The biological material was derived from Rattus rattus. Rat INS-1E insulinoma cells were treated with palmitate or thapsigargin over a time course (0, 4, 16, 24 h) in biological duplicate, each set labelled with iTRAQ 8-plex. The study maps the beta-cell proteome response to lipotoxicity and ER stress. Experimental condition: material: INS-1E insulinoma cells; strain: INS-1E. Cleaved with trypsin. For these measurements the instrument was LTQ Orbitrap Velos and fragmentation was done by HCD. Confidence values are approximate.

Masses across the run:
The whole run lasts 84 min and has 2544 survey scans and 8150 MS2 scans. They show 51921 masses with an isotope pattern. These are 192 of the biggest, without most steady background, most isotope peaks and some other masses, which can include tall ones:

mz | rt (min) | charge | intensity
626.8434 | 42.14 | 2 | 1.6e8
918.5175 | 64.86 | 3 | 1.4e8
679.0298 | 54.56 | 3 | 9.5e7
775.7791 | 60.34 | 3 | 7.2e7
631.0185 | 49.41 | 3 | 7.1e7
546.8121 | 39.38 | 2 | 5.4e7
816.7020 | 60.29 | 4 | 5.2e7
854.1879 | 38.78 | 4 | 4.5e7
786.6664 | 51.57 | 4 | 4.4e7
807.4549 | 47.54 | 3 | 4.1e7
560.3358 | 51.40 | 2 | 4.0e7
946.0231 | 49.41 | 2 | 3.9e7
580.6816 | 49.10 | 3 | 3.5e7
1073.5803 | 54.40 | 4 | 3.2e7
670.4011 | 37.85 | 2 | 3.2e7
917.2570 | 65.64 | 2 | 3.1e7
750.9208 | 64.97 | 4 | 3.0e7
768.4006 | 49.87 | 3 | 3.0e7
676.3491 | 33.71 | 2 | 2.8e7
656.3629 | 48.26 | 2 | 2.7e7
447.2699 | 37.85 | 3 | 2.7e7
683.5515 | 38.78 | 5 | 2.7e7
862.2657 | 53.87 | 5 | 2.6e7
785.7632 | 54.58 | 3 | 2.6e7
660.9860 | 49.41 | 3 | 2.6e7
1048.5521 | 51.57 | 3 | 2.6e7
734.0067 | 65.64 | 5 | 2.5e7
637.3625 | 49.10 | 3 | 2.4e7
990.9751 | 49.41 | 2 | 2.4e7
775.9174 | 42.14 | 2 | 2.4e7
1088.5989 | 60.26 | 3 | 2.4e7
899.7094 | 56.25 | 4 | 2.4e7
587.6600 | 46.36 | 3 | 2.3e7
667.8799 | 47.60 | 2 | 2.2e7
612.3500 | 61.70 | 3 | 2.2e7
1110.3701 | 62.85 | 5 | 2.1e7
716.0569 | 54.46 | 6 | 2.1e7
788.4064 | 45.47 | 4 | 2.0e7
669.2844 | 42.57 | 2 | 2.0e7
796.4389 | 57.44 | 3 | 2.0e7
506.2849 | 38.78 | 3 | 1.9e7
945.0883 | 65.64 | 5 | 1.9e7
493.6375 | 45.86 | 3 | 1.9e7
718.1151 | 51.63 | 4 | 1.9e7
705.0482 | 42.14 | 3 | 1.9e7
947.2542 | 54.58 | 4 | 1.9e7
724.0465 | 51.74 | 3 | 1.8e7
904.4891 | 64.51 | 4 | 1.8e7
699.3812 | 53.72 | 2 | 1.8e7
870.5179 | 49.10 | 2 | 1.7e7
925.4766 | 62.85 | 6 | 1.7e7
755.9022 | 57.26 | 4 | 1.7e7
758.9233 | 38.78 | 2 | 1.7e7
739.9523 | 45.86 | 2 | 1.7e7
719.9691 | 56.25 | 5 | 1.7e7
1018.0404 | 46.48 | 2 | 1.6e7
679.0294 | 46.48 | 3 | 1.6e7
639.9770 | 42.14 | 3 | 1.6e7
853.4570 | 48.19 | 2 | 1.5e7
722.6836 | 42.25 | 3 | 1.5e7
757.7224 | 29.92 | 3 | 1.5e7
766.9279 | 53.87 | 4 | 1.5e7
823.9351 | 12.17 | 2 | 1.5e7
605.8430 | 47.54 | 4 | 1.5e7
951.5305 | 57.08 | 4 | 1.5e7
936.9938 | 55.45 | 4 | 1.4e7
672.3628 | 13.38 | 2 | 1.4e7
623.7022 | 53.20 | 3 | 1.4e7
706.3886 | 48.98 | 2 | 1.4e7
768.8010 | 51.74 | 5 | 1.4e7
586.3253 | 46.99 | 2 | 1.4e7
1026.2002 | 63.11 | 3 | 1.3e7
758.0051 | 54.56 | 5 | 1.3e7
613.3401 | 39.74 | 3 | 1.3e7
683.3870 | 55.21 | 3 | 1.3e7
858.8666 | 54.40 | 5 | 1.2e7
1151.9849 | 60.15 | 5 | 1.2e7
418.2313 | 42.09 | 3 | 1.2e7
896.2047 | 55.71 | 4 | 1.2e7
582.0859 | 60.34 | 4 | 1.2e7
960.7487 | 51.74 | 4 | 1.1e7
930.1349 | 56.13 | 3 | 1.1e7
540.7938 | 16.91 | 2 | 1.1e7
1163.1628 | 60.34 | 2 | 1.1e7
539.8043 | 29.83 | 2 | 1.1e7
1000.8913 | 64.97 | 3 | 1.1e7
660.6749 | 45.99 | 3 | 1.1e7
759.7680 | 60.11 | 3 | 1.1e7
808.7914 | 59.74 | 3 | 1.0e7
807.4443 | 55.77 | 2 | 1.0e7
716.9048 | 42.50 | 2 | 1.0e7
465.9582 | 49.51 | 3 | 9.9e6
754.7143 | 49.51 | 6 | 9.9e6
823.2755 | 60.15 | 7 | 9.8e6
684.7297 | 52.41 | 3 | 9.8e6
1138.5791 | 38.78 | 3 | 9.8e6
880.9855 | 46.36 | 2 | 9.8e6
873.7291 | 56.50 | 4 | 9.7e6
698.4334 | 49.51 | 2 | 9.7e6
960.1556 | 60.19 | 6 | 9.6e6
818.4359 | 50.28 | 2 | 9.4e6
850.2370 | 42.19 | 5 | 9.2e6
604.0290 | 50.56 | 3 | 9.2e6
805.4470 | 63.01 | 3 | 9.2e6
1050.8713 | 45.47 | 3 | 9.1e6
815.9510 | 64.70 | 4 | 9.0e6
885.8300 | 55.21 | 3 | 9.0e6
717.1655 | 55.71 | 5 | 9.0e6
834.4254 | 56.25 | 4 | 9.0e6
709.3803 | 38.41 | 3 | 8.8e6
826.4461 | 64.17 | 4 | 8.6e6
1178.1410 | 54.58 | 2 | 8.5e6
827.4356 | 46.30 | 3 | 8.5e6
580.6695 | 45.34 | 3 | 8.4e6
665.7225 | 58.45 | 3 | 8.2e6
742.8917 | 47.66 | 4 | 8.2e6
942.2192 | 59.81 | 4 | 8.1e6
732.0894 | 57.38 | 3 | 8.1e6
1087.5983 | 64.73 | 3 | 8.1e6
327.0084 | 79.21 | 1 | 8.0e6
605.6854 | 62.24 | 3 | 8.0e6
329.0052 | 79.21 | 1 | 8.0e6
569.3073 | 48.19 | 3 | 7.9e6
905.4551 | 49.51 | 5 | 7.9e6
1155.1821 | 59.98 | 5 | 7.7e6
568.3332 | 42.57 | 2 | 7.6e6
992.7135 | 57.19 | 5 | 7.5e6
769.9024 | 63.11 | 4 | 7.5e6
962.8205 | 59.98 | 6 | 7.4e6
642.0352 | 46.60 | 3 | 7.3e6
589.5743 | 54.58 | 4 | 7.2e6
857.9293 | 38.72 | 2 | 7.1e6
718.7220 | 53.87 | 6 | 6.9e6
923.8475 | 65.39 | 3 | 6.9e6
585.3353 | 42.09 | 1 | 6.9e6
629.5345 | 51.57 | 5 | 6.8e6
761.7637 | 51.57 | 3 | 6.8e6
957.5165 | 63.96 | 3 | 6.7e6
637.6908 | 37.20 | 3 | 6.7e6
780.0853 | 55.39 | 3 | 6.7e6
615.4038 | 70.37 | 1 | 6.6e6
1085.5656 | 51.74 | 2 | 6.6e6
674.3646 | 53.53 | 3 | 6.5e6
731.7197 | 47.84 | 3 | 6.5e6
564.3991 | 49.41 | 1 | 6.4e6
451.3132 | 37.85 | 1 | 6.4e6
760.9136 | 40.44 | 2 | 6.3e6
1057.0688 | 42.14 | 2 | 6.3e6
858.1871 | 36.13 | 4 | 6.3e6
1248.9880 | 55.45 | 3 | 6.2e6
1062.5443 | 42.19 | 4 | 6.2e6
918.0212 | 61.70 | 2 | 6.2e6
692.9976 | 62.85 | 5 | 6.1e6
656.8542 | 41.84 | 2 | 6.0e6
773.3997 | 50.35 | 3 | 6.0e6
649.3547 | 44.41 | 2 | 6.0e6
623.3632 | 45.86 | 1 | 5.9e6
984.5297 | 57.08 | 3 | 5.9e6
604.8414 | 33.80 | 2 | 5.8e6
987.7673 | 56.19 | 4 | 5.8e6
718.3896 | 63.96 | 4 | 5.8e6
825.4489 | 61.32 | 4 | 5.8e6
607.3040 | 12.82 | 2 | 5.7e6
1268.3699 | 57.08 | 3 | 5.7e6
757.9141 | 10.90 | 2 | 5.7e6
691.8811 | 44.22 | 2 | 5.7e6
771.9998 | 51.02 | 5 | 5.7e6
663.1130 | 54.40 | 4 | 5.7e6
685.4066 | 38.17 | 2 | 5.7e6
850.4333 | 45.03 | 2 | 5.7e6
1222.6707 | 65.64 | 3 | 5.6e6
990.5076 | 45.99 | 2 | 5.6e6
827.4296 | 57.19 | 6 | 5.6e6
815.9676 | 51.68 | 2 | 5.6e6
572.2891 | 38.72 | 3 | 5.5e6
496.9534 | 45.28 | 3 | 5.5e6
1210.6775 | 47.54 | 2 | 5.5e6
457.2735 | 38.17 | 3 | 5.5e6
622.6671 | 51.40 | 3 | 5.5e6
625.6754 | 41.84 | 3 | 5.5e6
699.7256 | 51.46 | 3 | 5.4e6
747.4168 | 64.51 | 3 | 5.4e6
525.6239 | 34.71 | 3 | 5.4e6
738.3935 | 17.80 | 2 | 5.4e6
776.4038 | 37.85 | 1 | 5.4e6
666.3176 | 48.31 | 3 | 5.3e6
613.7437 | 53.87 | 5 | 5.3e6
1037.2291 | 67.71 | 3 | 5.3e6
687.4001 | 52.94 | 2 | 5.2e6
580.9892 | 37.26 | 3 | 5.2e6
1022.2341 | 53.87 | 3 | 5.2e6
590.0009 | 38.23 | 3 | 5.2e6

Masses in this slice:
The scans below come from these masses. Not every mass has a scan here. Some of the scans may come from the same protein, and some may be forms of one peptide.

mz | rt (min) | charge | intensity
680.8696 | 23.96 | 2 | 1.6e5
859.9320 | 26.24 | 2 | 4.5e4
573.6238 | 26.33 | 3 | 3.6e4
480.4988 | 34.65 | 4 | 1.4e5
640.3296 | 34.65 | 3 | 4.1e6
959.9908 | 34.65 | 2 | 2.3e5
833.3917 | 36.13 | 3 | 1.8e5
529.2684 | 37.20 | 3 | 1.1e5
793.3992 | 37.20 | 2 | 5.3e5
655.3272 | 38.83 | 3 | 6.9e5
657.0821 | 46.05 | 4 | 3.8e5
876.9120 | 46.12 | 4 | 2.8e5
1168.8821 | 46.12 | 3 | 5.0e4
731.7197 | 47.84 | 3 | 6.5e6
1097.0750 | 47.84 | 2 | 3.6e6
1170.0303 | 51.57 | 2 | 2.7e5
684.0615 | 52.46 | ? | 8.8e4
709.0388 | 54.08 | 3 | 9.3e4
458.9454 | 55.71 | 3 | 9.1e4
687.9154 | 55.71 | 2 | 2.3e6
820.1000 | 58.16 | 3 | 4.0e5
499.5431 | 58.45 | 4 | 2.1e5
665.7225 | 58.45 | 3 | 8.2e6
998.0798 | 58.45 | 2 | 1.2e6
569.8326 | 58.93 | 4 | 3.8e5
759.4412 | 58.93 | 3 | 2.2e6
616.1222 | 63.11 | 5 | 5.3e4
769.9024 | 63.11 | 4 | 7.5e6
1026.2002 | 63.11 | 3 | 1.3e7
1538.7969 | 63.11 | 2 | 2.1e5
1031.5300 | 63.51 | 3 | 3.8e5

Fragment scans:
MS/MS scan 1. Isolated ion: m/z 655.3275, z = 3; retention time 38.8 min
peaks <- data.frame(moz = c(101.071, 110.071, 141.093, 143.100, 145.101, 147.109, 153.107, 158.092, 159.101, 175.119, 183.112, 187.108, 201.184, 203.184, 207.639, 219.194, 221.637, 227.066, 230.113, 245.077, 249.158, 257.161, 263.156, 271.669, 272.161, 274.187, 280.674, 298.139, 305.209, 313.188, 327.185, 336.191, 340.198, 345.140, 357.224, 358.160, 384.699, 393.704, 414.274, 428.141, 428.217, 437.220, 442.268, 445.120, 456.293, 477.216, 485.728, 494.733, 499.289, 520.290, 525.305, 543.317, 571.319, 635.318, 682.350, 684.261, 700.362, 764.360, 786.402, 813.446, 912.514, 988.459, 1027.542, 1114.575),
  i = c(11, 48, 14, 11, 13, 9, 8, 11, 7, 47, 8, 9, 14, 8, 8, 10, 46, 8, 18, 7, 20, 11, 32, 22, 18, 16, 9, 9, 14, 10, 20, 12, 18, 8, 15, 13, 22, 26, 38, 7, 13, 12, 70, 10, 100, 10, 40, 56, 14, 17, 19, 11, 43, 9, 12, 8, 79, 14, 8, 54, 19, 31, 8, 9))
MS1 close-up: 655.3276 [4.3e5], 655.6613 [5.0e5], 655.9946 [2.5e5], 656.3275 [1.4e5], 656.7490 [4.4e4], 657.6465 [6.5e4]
ID: (+304.21)-HTQDSDVIEDVM(+15.99)VR, probability 99%
From: Endonuclease domain containing 1 (Endod1, D3ZIP8, Rattus norvegicus)
Matched peaks: 175.12: y1 +R | 274.19: y2 +V | 520.29: y4 +VM(+15.99) | 635.32: y5 +D | 764.36: y6 +E | 442.27: b1 +(+304.21)-H | 221.64: b1^2 | 543.32: b2 +T | 272.16: b2^2 | 336.19: b3^2 +Q | 786.40: b4 +D | 393.70: b4^2 | 437.22: b5^2 +S | 988.46: b6 +D | 494.73: b6^2 | 158.09: y1-NH3 | 257.16: y2-NH3 | 357.22: y3-CH4SO | 456.29: y4-CH4SO | 571.32: y5-CH4SO | 700.36: y6-CH4SO | 813.45: y7-CH4SO | 912.51: y8-CH4SO | 1027.54: y9-CH4SO | 1114.58: y10-CH4SO | 525.31: b2-H2O | 263.16: b2-H2O^2 | 327.19: b3-H2O^2 | 384.70: b4-H2O^2 | 428.22: b5-H2O^2 | 485.73: b6-H2O^2 | 414.27: a1 | 227.07: internal ED-H2O | 230.11: internal TQ | 245.08: internal ED | 345.14: internal TQD | 358.16: internal IED | 101.07: imm Q | 110.07: imm H | 305.21: whole tag

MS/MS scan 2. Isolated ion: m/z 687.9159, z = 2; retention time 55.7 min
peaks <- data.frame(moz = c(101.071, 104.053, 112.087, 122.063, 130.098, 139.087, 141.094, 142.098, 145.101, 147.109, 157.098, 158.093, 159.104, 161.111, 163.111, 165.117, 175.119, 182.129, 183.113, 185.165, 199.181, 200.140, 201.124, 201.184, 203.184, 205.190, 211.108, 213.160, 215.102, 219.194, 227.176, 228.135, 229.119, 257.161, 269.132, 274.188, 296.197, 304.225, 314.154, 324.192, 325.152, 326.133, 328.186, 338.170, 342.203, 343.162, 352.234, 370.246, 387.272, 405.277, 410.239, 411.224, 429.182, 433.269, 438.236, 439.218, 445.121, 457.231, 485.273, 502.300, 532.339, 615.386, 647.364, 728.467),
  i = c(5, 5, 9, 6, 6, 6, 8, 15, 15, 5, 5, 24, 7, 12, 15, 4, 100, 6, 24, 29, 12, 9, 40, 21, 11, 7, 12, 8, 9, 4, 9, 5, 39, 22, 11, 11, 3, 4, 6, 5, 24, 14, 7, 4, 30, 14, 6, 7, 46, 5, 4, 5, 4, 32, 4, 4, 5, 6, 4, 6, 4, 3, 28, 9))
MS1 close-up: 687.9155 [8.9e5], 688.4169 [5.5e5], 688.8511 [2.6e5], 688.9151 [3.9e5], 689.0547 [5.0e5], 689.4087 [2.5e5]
ID: (+304.21)-QVDLIDLVR, probability 99%
From: General transcription factor IIIC subunit 4 (Gtf3c4, A0A8I6AGY8, Rattus norvegicus)
Matched peaks: 175.12: y1 +R | 274.19: y2 +V | 387.27: y3 +L | 502.30: y4 +D | 615.39: y5 +I | 728.47: y6 +L | 433.27: b1 +(+304.21)-Q | 532.34: b2 +V | 647.36: b3 +D | 158.09: y1-NH3 | 257.16: y2-NH3 | 370.25: y3-NH3 | 485.27: y4-NH3 | 405.28: a1 | 328.19: internal VDL | 342.20: internal DLI | 457.23: internal DLID | 101.07: imm Q | 112.09: imm R-NH3

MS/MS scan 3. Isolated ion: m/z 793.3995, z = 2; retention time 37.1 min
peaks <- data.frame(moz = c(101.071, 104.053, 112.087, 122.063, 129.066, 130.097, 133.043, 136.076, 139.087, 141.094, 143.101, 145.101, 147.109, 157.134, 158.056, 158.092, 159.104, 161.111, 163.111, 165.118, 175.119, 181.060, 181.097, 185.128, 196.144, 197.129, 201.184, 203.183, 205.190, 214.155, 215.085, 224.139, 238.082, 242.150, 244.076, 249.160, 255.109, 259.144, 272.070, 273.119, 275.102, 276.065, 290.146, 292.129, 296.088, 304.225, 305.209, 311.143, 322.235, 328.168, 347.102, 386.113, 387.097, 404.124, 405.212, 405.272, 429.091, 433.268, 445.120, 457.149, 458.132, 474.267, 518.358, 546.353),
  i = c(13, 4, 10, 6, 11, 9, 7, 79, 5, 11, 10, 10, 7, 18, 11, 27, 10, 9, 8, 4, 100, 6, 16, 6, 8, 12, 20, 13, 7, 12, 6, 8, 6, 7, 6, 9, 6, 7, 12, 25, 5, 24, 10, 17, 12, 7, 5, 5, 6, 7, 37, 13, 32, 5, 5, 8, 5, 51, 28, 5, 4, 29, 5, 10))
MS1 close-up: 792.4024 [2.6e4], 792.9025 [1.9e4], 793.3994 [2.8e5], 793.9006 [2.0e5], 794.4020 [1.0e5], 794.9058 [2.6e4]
ID: (+304.21)-QLYQC(+57.02)DAIDR, probability 99%
From: Probable ATP-dependent RNA helicase DHX40 (Dhx40, Q5XI69, Rattus norvegicus)
Matched peaks: 175.12: y1 +R | 290.15: y2 +D | 474.27: y4 +AI | 433.27: b1 +(+304.21)-Q | 546.35: b2 +L | 158.09: y1-NH3 | 273.12: y2-NH3 | 405.27: a1 | 518.36: a2 | 347.10: internal C(+57.02)DA | 404.12: internal QC(+57.02)D | 405.21: internal LYQ | 101.07: imm Q | 112.09: imm R-NH3 | 133.04: imm C(cam) | 136.08: imm Y | 305.21: whole tag

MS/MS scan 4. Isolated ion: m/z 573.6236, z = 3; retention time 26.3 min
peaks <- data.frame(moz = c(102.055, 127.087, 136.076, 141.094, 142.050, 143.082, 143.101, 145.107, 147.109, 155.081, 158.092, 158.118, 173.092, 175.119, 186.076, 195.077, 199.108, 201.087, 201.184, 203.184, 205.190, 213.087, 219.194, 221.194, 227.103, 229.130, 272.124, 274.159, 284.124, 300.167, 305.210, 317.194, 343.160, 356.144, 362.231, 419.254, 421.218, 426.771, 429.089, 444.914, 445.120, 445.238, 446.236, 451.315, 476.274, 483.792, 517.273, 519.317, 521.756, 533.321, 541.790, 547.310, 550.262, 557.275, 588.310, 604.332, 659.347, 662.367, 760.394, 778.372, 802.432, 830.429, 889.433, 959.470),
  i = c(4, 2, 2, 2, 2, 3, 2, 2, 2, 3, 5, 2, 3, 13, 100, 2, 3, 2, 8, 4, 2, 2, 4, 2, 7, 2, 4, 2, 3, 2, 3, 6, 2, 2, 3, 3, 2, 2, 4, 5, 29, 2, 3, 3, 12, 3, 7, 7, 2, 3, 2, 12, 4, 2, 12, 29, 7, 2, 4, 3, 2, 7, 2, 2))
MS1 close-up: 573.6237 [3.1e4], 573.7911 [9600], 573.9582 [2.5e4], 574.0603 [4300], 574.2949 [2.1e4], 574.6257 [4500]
ID: (+304.21)-GGGAGPEETAAAEAAR, probability 99%
From: Transcription activation suppressor (Tasor, A0A8I6AIB8, Rattus norvegicus)
Matched peaks: 175.12: y1 +R | 317.19: y3 +AA | 446.24: y4 +E | 517.27: y5 +A | 588.31: y6 +A | 659.35: y7 +A | 760.39: y8 +T | 889.43: y9 +E | 362.23: b1 +(+304.21)-G | 419.25: b2 +G | 476.27: b3 +G | 547.31: b4 +A | 604.33: b5 +G | 830.43: b7 +PE | 959.47: b8 +E | 158.09: y1-NH3 | 229.13: y2-NH3 | 300.17: y3-NH3 | 519.32: a4 | 802.43: a7 | 272.12: internal AAE | 284.12: internal GPE | 343.16: internal AAAE | 356.14: internal PEE | 102.06: imm E | 305.21: whole tag

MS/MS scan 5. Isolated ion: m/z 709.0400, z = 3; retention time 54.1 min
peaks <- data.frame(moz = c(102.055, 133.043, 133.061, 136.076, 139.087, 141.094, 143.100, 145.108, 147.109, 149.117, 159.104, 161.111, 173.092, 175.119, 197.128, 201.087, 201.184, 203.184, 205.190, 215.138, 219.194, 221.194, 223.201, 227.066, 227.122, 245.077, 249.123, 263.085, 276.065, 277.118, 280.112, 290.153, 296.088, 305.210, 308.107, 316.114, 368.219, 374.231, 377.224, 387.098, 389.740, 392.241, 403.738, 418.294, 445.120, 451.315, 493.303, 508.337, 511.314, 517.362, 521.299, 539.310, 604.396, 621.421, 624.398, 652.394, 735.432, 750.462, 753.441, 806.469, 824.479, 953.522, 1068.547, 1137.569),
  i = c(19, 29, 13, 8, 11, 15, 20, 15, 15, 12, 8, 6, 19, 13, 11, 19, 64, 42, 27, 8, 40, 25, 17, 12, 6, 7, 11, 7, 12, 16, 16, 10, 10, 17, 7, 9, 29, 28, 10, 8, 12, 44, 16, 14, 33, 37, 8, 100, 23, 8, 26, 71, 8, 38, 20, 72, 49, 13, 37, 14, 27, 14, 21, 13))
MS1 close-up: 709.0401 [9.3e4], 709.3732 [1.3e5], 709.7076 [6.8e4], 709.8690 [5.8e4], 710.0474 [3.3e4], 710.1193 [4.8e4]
ID: (+304.21)-SFLTAEDC(+57.02)FELGK(+304.21), probability 99%
From: Prolyl 4-hydroxylase subunit alpha-1 (P4ha1, P54001, Rattus norvegicus)
Matched peaks: 451.32: y1 +K(+304.21) | 508.34: y2 +G | 621.42: y3 +L | 750.46: y4 +E | 392.24: b1 +(+304.21)-S | 539.31: b2 +F | 652.39: b3 +L | 753.44: b4 +T | 824.48: b5 +A | 953.52: b6 +E | 1068.55: b7 +D | 604.40: y3-NH3 | 521.30: b2-H2O | 735.43: b4-H2O | 806.47: b5-H2O | 511.31: a2 | 624.40: a3 | 173.09: internal TA | 197.13: internal LT-H2O | 201.09: internal AE | 215.14: internal LT | 227.07: internal ED-H2O | 245.08: internal ED | 249.12: internal FE-CO | 276.07: internal DC(+57.02) | 277.12: internal FE | 280.11: internal C(+57.02)F-CO | 308.11: internal C(+57.02)F | 316.11: internal AED | 102.06: imm E | 133.04: imm C(cam) | 305.21: whole tag

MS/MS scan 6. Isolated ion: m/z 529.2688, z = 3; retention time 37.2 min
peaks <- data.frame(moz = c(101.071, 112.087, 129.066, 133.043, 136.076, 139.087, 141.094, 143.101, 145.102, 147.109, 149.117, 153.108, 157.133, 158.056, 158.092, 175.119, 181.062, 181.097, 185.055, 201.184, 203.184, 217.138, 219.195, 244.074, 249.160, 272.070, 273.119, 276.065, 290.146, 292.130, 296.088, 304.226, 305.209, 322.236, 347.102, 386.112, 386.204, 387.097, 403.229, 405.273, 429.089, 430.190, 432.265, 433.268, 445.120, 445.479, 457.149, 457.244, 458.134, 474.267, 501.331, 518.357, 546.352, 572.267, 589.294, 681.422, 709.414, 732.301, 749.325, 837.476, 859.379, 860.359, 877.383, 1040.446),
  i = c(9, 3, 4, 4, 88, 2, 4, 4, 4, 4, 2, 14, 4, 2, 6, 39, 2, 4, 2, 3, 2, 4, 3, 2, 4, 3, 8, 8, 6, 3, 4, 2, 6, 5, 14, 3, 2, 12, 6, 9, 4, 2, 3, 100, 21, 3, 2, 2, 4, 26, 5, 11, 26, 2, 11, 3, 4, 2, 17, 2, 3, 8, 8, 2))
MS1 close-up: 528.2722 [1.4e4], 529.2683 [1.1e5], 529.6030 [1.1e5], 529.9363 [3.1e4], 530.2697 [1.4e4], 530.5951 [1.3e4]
Same neutral mass as scan 3, in a different charge state and at about the same time. The peaks in common include scan 3's b1, b2, y1, y2 and y4.
ID: (+304.21)-QLYQC(+57.02)DAIDR, probability 99%
From: Probable ATP-dependent RNA helicase DHX40 (Dhx40, Q5XI69, Rattus norvegicus)
Matched peaks: 175.12: y1 +R | 290.15: y2 +D | 403.23: y3 +I | 474.27: y4 +A | 589.29: y5 +D | 749.33: y6 +C(+57.02) | 877.38: y7 +Q | 1040.45: y8 +Y | 433.27: b1 +(+304.21)-Q | 546.35: b2 +L | 709.41: b3 +Y | 837.48: b4 +Q | 158.09: y1-NH3 | 273.12: y2-NH3 | 386.20: y3-NH3 | 457.24: y4-NH3 | 572.27: y5-NH3 | 732.30: y6-NH3 | 859.38: y7-H2O | 860.36: y7-NH3 | 430.19: y7-H2O^2 | 405.27: a1 | 518.36: a2 | 681.42: a3 | 276.07: internal C(+57.02)D | 292.13: internal YQ | 347.10: internal C(+57.02)DA | 101.07: imm Q | 112.09: imm R-NH3 | 133.04: imm C(cam) | 136.08: imm Y | 305.21: whole tag

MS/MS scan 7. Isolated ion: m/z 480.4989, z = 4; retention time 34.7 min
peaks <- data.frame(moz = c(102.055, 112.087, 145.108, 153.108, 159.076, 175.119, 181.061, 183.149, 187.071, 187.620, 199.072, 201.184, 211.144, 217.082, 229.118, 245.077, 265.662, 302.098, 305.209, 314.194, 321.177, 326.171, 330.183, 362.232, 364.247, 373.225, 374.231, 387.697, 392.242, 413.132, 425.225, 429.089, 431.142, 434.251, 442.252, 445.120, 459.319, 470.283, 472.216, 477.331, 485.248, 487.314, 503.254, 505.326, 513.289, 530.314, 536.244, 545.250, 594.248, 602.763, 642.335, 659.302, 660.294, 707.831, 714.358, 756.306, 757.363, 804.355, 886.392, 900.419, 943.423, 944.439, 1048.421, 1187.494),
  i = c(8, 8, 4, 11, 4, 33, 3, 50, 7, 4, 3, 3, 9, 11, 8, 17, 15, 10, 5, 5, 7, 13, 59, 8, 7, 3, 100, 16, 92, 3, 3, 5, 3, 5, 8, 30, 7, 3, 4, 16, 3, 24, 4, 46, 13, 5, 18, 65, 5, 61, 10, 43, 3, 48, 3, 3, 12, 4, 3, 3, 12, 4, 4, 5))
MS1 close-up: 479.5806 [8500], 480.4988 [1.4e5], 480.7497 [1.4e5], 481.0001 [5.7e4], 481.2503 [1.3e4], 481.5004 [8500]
ID: (+304.21)-SIPLDEGEDEAQRR, probability 99%
From: a variant or close relative of Cytoplasmic dynein 1 heavy chain 1 (Dync1h1, P38650, Rattus norvegicus)
Matched peaks: 175.12: y1 +R | 530.31: y4 +AQR | 265.66: y4^2 | 330.18: y5^2 +E | 387.70: y6^2 +D | 545.25: y9^2 +EGE | 602.76: y10^2 +D | 659.30: y11^2 +L | 707.83: y12^2 +P | 392.24: b1 +(+304.21)-S | 505.33: b2 +I | 314.19: y2-NH3 | 442.25: y3-NH3 | 513.29: y4-NH3 | 642.34: y5-NH3 | 321.18: y5-H2O^2 | 757.36: y6-NH3 | 886.39: y7-NH3 | 943.42: y8-NH3 | 536.24: y9-H2O^2 | 1187.49: y10-NH3 | 594.25: y10-NH3^2 | 487.31: b2-H2O | 364.25: a1 | 477.33: a2 | 159.08: internal EG-CO | 183.15: internal IP-CO | 187.07: internal EG | 211.14: internal IP | 217.08: internal DE-CO | 229.12: internal LD | 245.08: internal DE | 302.10: internal DEG | 326.17: internal PLD | 431.14: internal DEGE | 485.25: internal EAQR | 102.06: imm E | 112.09: imm R-NH3 | 305.21: whole tag | 944.44: y8-NH3 13C

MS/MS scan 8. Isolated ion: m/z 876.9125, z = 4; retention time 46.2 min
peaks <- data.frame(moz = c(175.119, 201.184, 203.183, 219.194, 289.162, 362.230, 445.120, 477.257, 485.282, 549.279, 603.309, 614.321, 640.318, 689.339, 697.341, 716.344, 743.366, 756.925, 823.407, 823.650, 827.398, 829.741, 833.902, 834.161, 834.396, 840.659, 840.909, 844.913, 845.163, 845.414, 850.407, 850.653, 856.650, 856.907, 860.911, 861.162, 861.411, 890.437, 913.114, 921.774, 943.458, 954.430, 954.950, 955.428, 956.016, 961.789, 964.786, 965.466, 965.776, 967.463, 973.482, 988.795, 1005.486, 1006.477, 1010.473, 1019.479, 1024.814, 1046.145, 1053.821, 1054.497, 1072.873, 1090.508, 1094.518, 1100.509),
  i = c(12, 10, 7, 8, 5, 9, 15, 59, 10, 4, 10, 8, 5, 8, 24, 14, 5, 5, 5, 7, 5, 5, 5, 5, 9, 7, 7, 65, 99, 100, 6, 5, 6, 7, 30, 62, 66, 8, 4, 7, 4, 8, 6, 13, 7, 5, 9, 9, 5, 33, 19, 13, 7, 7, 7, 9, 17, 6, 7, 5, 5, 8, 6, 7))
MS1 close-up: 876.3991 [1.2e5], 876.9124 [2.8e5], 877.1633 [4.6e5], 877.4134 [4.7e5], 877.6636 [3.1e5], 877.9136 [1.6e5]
ID: (+304.21)-GDYGPPGREM(+15.99)DTARTPLSEAEFEEIM(+15.99)NR, probability 90%
From: Cleavage and polyadenylation specificity factor subunit 6 (Cpsf6, A6IGS9, Rattus norvegicus)
Matched peaks: 175.12: y1 +R | 289.16: y2 +N | 549.28: y4 +IM(+15.99) | 954.43: y7 +FEE | 954.95: y16^2 | 1005.49: y17^2 +T | 362.23: b1 +(+304.21)-G | 477.26: b2 +D | 640.32: b3 +Y | 697.34: b4 +G | 834.40: b13^2 | 485.28: y4-CH4SO | 614.32: y5-CH4SO | 743.37: y6-CH4SO | 890.44: y7-CH4SO | 1019.48: y8-CH4SO | 1090.51: y9-CH4SO | 973.48: y17-CH4SO^2 | 1054.50: y18-NH3^2 | 860.91: p-CH4SO^4 | 861.16: p-CH4SO^4 13C | 861.41: p-CH4SO^4 13C2

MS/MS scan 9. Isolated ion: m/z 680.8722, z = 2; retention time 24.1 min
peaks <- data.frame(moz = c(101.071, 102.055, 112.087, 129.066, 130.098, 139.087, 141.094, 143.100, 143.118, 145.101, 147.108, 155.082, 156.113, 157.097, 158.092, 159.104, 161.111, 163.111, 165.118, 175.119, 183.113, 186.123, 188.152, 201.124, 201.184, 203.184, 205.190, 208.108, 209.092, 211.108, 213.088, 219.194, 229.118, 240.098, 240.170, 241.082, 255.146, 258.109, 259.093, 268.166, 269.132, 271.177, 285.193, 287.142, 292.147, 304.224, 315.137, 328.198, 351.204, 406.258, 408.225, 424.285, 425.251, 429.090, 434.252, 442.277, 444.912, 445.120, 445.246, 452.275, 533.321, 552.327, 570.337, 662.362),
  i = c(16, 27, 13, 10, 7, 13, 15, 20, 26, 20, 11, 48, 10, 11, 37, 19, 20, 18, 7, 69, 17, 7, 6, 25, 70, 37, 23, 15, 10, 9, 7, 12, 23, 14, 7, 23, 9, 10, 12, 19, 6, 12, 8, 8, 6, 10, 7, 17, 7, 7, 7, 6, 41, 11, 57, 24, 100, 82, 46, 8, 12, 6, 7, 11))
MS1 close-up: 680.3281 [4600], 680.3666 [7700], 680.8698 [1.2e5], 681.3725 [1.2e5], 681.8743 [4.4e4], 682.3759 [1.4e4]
ID: no confident match

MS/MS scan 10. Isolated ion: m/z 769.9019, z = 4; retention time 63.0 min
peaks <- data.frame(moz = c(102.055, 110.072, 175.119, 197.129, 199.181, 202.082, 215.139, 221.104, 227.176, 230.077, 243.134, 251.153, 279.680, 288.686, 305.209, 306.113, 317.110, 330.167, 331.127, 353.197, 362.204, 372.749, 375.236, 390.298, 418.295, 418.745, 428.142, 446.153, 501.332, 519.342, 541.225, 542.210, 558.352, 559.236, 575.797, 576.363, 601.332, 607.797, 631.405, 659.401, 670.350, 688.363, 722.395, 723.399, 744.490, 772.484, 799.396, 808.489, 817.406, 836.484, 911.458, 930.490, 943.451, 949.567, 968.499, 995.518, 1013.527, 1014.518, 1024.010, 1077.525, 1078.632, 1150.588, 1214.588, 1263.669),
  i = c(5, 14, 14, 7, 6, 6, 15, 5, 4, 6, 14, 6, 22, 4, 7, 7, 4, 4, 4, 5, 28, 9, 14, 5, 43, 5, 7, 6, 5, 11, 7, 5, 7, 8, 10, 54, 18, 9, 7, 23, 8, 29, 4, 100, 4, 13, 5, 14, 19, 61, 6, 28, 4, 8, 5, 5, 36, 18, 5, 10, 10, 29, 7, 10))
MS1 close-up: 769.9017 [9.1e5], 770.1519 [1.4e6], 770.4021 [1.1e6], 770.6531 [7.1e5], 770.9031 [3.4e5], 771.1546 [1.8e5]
ID: (+304.21)-ITGM(+15.99)LLEIDNSELLHM(+15.99)LESPESLR, probability 99%
From: Polyadenylate-binding protein 1 (Pabpc1, Q9EPH8, Rattus norvegicus)
Matched peaks: 175.12: y1 +R | 375.24: y3 +SL | 601.33: y5 +PE | 688.36: y6 +S | 817.41: y7 +E | 930.49: y8 +L | 1077.53: y9 +M(+15.99) | 1214.59: y10 +H | 607.80: y10^2 | 943.45: y16^2 | 418.30: b1 +(+304.21)-I | 519.34: b2 +T | 576.36: b3 +G | 723.40: b4 +M(+15.99) | 836.48: b5 +L | 949.57: b6 +L | 670.35: y6-H2O | 799.40: y7-H2O | 1013.53: y9-CH4SO | 1150.59: y10-CH4SO | 575.80: y10-CH4SO^2 | 1263.67: y11-CH4SO | 911.46: y16-CH4SO^2 | 501.33: b2-H2O | 558.35: b3-H2O | 659.40: b4-CH4SO | 772.48: b5-CH4SO | 390.30: a1 | 808.49: a5 | 199.18: internal LL-CO | 202.08: internal NS | 215.14: internal LE-CO | 227.18: internal LL | 230.08: internal DN | 243.13: internal LE | 251.15: internal LH | 306.11: internal TGM(+15.99) | 317.11: internal DNS | 330.17: internal SEL | 331.13: internal NSE | 446.15: internal DNSE | 102.06: imm E | 110.07: imm H | 305.21: whole tag | 1014.52: y9-CH4SO 13C

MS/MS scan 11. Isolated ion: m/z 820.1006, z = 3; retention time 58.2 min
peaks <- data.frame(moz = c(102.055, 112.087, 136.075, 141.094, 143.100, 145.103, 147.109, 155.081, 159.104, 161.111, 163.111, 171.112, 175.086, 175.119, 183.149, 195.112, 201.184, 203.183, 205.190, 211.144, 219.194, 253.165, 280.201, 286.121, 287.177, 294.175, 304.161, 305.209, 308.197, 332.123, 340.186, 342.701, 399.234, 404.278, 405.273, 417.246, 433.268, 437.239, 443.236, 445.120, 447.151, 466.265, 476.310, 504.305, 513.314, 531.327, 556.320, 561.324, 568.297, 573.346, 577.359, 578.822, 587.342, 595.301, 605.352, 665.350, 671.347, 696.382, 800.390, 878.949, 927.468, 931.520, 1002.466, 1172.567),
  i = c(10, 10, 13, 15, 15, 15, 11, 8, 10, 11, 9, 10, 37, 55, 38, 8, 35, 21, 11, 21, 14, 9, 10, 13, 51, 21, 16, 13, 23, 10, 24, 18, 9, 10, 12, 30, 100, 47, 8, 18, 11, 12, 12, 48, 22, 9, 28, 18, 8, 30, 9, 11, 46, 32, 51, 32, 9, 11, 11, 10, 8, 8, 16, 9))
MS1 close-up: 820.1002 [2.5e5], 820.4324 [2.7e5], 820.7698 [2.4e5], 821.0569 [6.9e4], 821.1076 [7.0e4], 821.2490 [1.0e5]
ID: (+304.21)-QATPPIELDAVW(+15.99)EDIRER, probability 40%
From: Pre-mRNA processing factor 40 homolog A (Prpf40a, A0A8I5ZVY5, Rattus norvegicus), if the peptide is right
Matched peaks: 175.12: y1 +R | 304.16: y2 +E | 573.35: y4 +IR | 287.18: y4^2 | 595.30: y9^2 | 878.95: y14^2 | 927.47: y15^2 +P | 433.27: b1 +(+304.21)-Q | 504.31: b2 +A | 605.35: b3 +T | 443.24: y3-NH3 | 556.32: y4-NH3 | 671.35: y5-NH3 | 800.39: y6-NH3 | 1002.47: y7-NH3 | 1172.57: y9-NH3 | 587.34: b3-H2O | 405.27: a1 | 476.31: a2 | 577.36: a3 | 171.11: internal AV | 183.15: internal PI-CO | 195.11: internal PP | 211.14: internal PI | 308.20: internal PPI | 332.12: internal W(+15.99)E | 340.19: internal PIE | 399.23: internal IRE | 437.24: internal PPIE | 447.15: internal W(+15.99)ED | 568.30: internal PIELD | 665.35: internal PPIELD | 102.06: imm E | 112.09: imm R-NH3 | 305.21: whole tag

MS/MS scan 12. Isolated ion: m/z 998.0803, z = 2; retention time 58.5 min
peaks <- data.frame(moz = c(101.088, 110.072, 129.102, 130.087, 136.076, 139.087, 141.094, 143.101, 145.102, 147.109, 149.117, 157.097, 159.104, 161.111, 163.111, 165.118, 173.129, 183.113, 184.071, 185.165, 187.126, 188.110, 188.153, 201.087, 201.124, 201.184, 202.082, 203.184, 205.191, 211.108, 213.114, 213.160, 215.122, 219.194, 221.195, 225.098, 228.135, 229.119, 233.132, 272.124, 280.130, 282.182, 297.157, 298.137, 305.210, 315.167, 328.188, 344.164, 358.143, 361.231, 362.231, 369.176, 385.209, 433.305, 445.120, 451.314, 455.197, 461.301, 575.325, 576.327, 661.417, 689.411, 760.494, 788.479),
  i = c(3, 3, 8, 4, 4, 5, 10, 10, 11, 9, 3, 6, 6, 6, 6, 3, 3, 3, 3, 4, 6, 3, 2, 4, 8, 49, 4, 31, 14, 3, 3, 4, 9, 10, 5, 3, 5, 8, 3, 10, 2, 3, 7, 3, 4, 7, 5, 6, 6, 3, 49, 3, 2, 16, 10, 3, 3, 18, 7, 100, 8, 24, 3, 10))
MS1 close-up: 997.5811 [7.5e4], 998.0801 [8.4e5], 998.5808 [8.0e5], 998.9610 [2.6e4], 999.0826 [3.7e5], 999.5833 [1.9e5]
ID: (+304.21)-GVDLVLNSLAEEK(+304.21), probability 98%
From: Fatty acid synthase (Fasn, P12785, Rattus norvegicus)
Matched peaks: 451.31: y1 +K(+304.21) | 362.23: b1 +(+304.21)-G | 461.30: b2 +V | 576.33: b3 +D | 689.41: b4 +L | 788.48: b5 +V | 433.31: a2 | 661.42: a4 | 760.49: a5 | 297.16: internal LNS-H2O | 315.17: internal LNS | 328.19: internal VDL | 305.21: whole tag

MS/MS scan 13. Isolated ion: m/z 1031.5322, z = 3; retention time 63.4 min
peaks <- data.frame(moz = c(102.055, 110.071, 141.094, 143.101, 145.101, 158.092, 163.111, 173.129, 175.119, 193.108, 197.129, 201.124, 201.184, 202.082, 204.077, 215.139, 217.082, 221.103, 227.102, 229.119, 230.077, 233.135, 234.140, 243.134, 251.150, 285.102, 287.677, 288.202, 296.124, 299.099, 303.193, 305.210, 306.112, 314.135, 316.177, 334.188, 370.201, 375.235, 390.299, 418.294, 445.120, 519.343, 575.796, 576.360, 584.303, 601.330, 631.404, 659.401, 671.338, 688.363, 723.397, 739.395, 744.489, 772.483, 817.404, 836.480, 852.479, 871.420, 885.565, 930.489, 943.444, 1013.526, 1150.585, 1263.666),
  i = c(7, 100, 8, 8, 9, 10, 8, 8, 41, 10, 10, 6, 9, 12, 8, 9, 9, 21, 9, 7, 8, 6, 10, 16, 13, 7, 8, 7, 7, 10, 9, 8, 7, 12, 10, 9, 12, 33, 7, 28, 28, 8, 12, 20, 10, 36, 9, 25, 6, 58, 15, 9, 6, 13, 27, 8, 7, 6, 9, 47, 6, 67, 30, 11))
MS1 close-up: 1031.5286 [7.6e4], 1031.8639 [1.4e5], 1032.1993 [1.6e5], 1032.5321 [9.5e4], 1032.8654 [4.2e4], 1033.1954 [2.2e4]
Compared with scan 10, the neutral mass is about 16.00 Da heavier. Shared peaks include scan 10's b3, y1, y3, y5, y6, y7, y8 and y16^2. Shifted by that mass: that scan's b4 to 739.40, b5 to 852.48.
ID: (+304.21)-ITGM(+31.99)LLEIDNSELLHM(+15.99)LESPESLR, probability 80%; (+304.21)-ITGM(+31.99)LLEIDNSELLH(+15.99)MLESPESLR, probability 10%
From: Polyadenylate-binding protein 1 (Pabpc1, Q9EPH8, Rattus norvegicus)
Matched peaks (best match): 175.12: y1 +R | 288.20: y2 +L | 375.24: y3 +S | 601.33: y5 +PE | 688.36: y6 +S | 817.40: y7 +E | 930.49: y8 +L | 943.44: y16^2 | 418.29: b1 +(+304.21)-I | 519.34: b2 +T | 576.36: b3 +G | 739.40: b4 +M(+31.99) | 852.48: b5 +L | 158.09: y1-NH3 | 584.30: y5-NH3 | 671.34: y6-NH3 | 1013.53: y9-CH4SO | 1150.59: y10-CH4SO | 1263.67: y11-CH4SO | 390.30: a1 | 173.13: internal SL-CO | 201.12: internal SL | 202.08: internal NS | 215.14: internal LE-CO | 217.08: internal SE | 227.10: internal PE | 229.12: internal ID | 230.08: internal DN | 243.13: internal LE | 251.15: internal LH | 285.10: internal HM(+15.99) | 296.12: internal ESP-H2O | 314.14: internal ESP | 102.06: imm E | 110.07: imm H | 305.21: whole tag

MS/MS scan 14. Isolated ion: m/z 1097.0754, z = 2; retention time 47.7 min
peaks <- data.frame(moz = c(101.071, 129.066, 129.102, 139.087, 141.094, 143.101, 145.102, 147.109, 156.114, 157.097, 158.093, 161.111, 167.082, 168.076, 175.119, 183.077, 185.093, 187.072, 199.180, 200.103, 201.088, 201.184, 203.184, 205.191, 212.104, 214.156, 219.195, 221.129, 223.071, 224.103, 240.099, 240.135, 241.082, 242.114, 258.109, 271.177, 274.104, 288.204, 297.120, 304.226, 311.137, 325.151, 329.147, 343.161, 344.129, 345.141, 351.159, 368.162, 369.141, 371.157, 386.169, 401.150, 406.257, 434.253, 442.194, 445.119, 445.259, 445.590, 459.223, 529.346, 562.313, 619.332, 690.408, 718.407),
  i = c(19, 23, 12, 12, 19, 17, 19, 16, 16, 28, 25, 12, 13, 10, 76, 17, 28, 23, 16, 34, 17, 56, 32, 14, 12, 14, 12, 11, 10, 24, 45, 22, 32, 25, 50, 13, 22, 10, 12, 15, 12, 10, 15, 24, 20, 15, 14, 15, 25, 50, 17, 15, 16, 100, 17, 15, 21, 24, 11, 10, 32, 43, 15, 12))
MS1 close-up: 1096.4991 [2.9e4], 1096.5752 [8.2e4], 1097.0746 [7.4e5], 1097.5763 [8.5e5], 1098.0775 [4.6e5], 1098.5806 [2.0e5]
ID: (+304.21)-EQGVTFPSGEAQEQLIR, probability 90%
From: Fatty acid synthase (Fasn, P12785, Rattus norvegicus)
Matched peaks: 175.12: y1 +R | 288.20: y2 +I | 529.35: y4 +QL | 434.25: b1 +(+304.21)-E | 562.31: b2 +Q | 619.33: b3 +G | 718.41: b4 +V | 158.09: y1-NH3 | 271.18: y2-NH3 | 406.26: a1 | 690.41: a4 | 224.10: internal PSG-H2O | 240.10: internal GEA-H2O | 242.11: internal PSG | 258.11: internal GEA | 274.10: internal SGE | 311.14: internal EAQ-H2O | 329.15: internal EAQ | 345.14: internal SGEA | 368.16: internal QEQ-H2O | 371.16: internal PSGE | 386.17: internal QEQ | 442.19: internal PSGEA | 101.07: imm Q

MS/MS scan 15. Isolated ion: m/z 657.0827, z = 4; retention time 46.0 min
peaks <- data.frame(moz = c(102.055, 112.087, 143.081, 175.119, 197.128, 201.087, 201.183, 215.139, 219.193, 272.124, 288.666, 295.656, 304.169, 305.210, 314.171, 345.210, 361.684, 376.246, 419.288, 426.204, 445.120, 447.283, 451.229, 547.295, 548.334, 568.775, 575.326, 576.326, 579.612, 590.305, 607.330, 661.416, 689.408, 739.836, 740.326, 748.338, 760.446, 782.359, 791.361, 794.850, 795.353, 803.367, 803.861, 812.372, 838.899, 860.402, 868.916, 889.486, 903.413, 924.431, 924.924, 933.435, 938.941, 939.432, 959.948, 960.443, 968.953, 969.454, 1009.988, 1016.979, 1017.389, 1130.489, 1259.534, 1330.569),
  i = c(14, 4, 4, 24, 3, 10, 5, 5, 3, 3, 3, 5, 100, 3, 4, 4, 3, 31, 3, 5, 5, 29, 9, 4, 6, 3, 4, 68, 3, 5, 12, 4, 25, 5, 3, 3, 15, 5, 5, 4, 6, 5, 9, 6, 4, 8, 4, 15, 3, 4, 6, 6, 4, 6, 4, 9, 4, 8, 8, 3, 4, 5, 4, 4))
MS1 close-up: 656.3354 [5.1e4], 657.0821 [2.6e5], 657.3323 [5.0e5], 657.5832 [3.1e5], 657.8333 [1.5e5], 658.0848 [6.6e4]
ID: (+304.21)-AAELAEIQTEEREEDFRER, probability 99%
From: WD repeat and HMG-box DNA-binding protein 1 (Wdhd1, D3ZN63, Rattus norvegicus)
Matched peaks: 175.12: y1 +R | 304.17: y2 +E | 607.33: y4 +FR | 361.68: y5^2 +D | 426.20: y6^2 +E | 568.78: y8^2 +RE | 748.34: y11^2 +TEE | 812.37: y12^2 +Q | 868.92: y13^2 +I | 579.61: y13^3 | 933.44: y14^2 +E | 968.95: y15^2 +A | 376.25: b1 +(+304.21)-A | 447.28: b2 +A | 576.33: b3 +E | 689.41: b4 +L | 760.45: b5 +A | 889.49: b6 +E | 1009.99: b15^2 | 590.31: y4-NH3 | 295.66: y4-NH3^2 | 739.84: y11-NH3^2 | 803.37: y12-H2O^2 | 803.86: y12-NH3^2 | 860.40: y13-NH3^2 | 924.43: y14-H2O^2 | 924.92: y14-NH3^2 | 959.95: y15-H2O^2 | 960.44: y15-NH3^2 | 1016.98: y16-NH3^2 | 419.29: a2 | 548.33: a3 | 661.42: a4 | 201.09: internal AE | 314.17: internal AEL | 102.06: imm E | 112.09: imm R-NH3 | 305.21: whole tag | 740.33: y11-NH3^2 13C | 969.45: y15^2 13C

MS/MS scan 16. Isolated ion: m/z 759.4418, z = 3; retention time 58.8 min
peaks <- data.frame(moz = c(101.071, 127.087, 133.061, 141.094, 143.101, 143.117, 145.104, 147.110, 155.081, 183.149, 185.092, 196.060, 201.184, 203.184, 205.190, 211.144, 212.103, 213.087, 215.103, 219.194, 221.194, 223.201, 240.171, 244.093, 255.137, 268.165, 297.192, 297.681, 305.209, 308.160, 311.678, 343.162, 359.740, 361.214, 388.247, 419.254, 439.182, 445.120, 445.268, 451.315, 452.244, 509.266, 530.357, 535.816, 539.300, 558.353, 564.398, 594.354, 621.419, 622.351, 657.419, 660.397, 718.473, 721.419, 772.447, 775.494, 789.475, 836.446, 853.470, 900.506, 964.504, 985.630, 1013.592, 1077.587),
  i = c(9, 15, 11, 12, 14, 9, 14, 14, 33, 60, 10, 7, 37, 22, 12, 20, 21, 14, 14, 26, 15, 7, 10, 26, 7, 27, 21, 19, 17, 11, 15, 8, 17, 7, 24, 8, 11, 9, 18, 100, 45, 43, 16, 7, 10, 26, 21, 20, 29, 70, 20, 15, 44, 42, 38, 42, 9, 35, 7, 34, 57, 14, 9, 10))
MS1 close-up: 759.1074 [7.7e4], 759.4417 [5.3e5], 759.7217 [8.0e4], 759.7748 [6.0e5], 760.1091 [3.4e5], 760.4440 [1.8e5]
ID: (+304.21)-M(+15.99)GLVDQLVDPLGPGIK(+304.21), probability 99%
From: Trifunctional enzyme subunit alpha, mitochondrial (Hadha, Q64428, Rattus norvegicus)
Matched peaks: 451.32: y1 +K(+304.21) | 564.40: y2 +I | 621.42: y3 +G | 718.47: y4 +P | 359.74: y4^2 | 775.49: y5 +G | 388.25: y5^2 | 985.63: y7 +PL | 452.24: b1 +(+304.21)-M(+15.99) | 509.27: b2 +G | 622.35: b3 +L | 721.42: b4 +V | 836.45: b5 +D | 964.50: b6 +Q | 1077.59: b7 +L | 445.27: b2-CH4SO | 558.35: b3-CH4SO | 657.42: b4-CH4SO | 772.45: b5-CH4SO | 900.51: b6-CH4SO | 1013.59: b7-CH4SO | 594.35: a3 | 127.09: internal GP-CO | 155.08: internal GP | 183.15: internal PL-CO | 185.09: internal DP-CO | 211.14: internal PL | 212.10: internal GPG | 213.09: internal DP | 215.10: internal VD | 244.09: internal DQ | 268.17: internal PLG | 343.16: internal VDQ | 101.07: imm Q | 305.21: whole tag

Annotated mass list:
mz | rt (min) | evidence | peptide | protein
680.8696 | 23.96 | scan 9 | unknown | -
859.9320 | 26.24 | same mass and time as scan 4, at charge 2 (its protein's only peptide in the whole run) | (+304.21)-GGGAGPEETAAAEAAR | Tasor (rests on one peptide)
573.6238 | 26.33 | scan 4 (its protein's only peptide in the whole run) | (+304.21)-GGGAGPEETAAAEAAR | Tasor (rests on one peptide)
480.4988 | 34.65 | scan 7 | (+304.21)-SIPLDEGEDEAQRR | a variant or close relative of Dync1h1
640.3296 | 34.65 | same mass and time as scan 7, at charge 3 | (+304.21)-SIPLDEGEDEAQRR | a variant or close relative of Dync1h1
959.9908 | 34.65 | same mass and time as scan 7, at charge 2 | (+304.21)-SIPLDEGEDEAQRR | a variant or close relative of Dync1h1
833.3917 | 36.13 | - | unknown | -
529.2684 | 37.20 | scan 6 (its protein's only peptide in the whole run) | (+304.21)-QLYQC(+57.02)DAIDR | Dhx40 (rests on one peptide)
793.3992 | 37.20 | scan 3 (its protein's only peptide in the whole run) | (+304.21)-QLYQC(+57.02)DAIDR | Dhx40 (rests on one peptide)
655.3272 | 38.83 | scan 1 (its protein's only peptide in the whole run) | (+304.21)-HTQDSDVIEDVM(+15.99)VR | Endod1 (rests on one peptide)
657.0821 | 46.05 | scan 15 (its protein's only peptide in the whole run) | (+304.21)-AAELAEIQTEEREEDFRER | Wdhd1 (rests on one peptide)
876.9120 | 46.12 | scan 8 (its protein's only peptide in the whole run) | (+304.21)-GDYGPPGREM(+15.99)DTARTPLSEAEFEEIM(+15.99)NR | Cpsf6 (rests on one peptide)
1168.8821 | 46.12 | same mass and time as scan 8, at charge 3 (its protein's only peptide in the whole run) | (+304.21)-GDYGPPGREM(+15.99)DTARTPLSEAEFEEIM(+15.99)NR | Cpsf6 (rests on one peptide)
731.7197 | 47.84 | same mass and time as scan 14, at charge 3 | (+304.21)-EQGVTFPSGEAQEQLIR | Fasn
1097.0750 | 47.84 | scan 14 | (+304.21)-EQGVTFPSGEAQEQLIR | Fasn
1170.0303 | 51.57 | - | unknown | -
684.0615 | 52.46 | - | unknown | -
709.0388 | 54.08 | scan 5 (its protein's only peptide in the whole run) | (+304.21)-SFLTAEDC(+57.02)FELGK(+304.21) | P4ha1 (rests on one peptide)
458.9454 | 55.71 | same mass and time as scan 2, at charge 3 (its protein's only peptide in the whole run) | (+304.21)-QVDLIDLVR | Gtf3c4 (rests on one peptide)
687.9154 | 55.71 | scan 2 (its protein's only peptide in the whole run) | (+304.21)-QVDLIDLVR | Gtf3c4 (rests on one peptide)
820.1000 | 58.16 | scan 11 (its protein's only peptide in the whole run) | (+304.21)-QATPPIELDAVW(+15.99)EDIRER (only a guess) | Prpf40a, if the peptide is right (rests on one peptide)
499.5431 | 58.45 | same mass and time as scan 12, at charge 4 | (+304.21)-GVDLVLNSLAEEK(+304.21) | Fasn
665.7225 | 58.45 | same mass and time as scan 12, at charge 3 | (+304.21)-GVDLVLNSLAEEK(+304.21) | Fasn
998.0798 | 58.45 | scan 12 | (+304.21)-GVDLVLNSLAEEK(+304.21) | Fasn
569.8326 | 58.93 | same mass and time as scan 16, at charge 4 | (+304.21)-M(+15.99)GLVDQLVDPLGPGIK(+304.21) | Hadha
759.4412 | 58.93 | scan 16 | (+304.21)-M(+15.99)GLVDQLVDPLGPGIK(+304.21) | Hadha
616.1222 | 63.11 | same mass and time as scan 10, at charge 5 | (+304.21)-ITGM(+15.99)LLEIDNSELLHM(+15.99)LESPESLR | Pabpc1
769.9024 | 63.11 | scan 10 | (+304.21)-ITGM(+15.99)LLEIDNSELLHM(+15.99)LESPESLR | Pabpc1
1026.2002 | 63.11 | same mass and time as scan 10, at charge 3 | (+304.21)-ITGM(+15.99)LLEIDNSELLHM(+15.99)LESPESLR | Pabpc1
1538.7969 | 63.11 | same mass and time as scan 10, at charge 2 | (+304.21)-ITGM(+15.99)LLEIDNSELLHM(+15.99)LESPESLR | Pabpc1
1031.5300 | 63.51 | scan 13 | (+304.21)-ITGM(+31.99)LLEIDNSELLHM(+15.99)LESPESLR (site uncertain) | Pabpc1

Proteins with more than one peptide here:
- Scans 12 and 14: 2 peptides of Fatty acid synthase (Fasn, P12785, Rattus norvegicus). These scans cover residues 258-274 and 1734-1746 of its 2505 residues.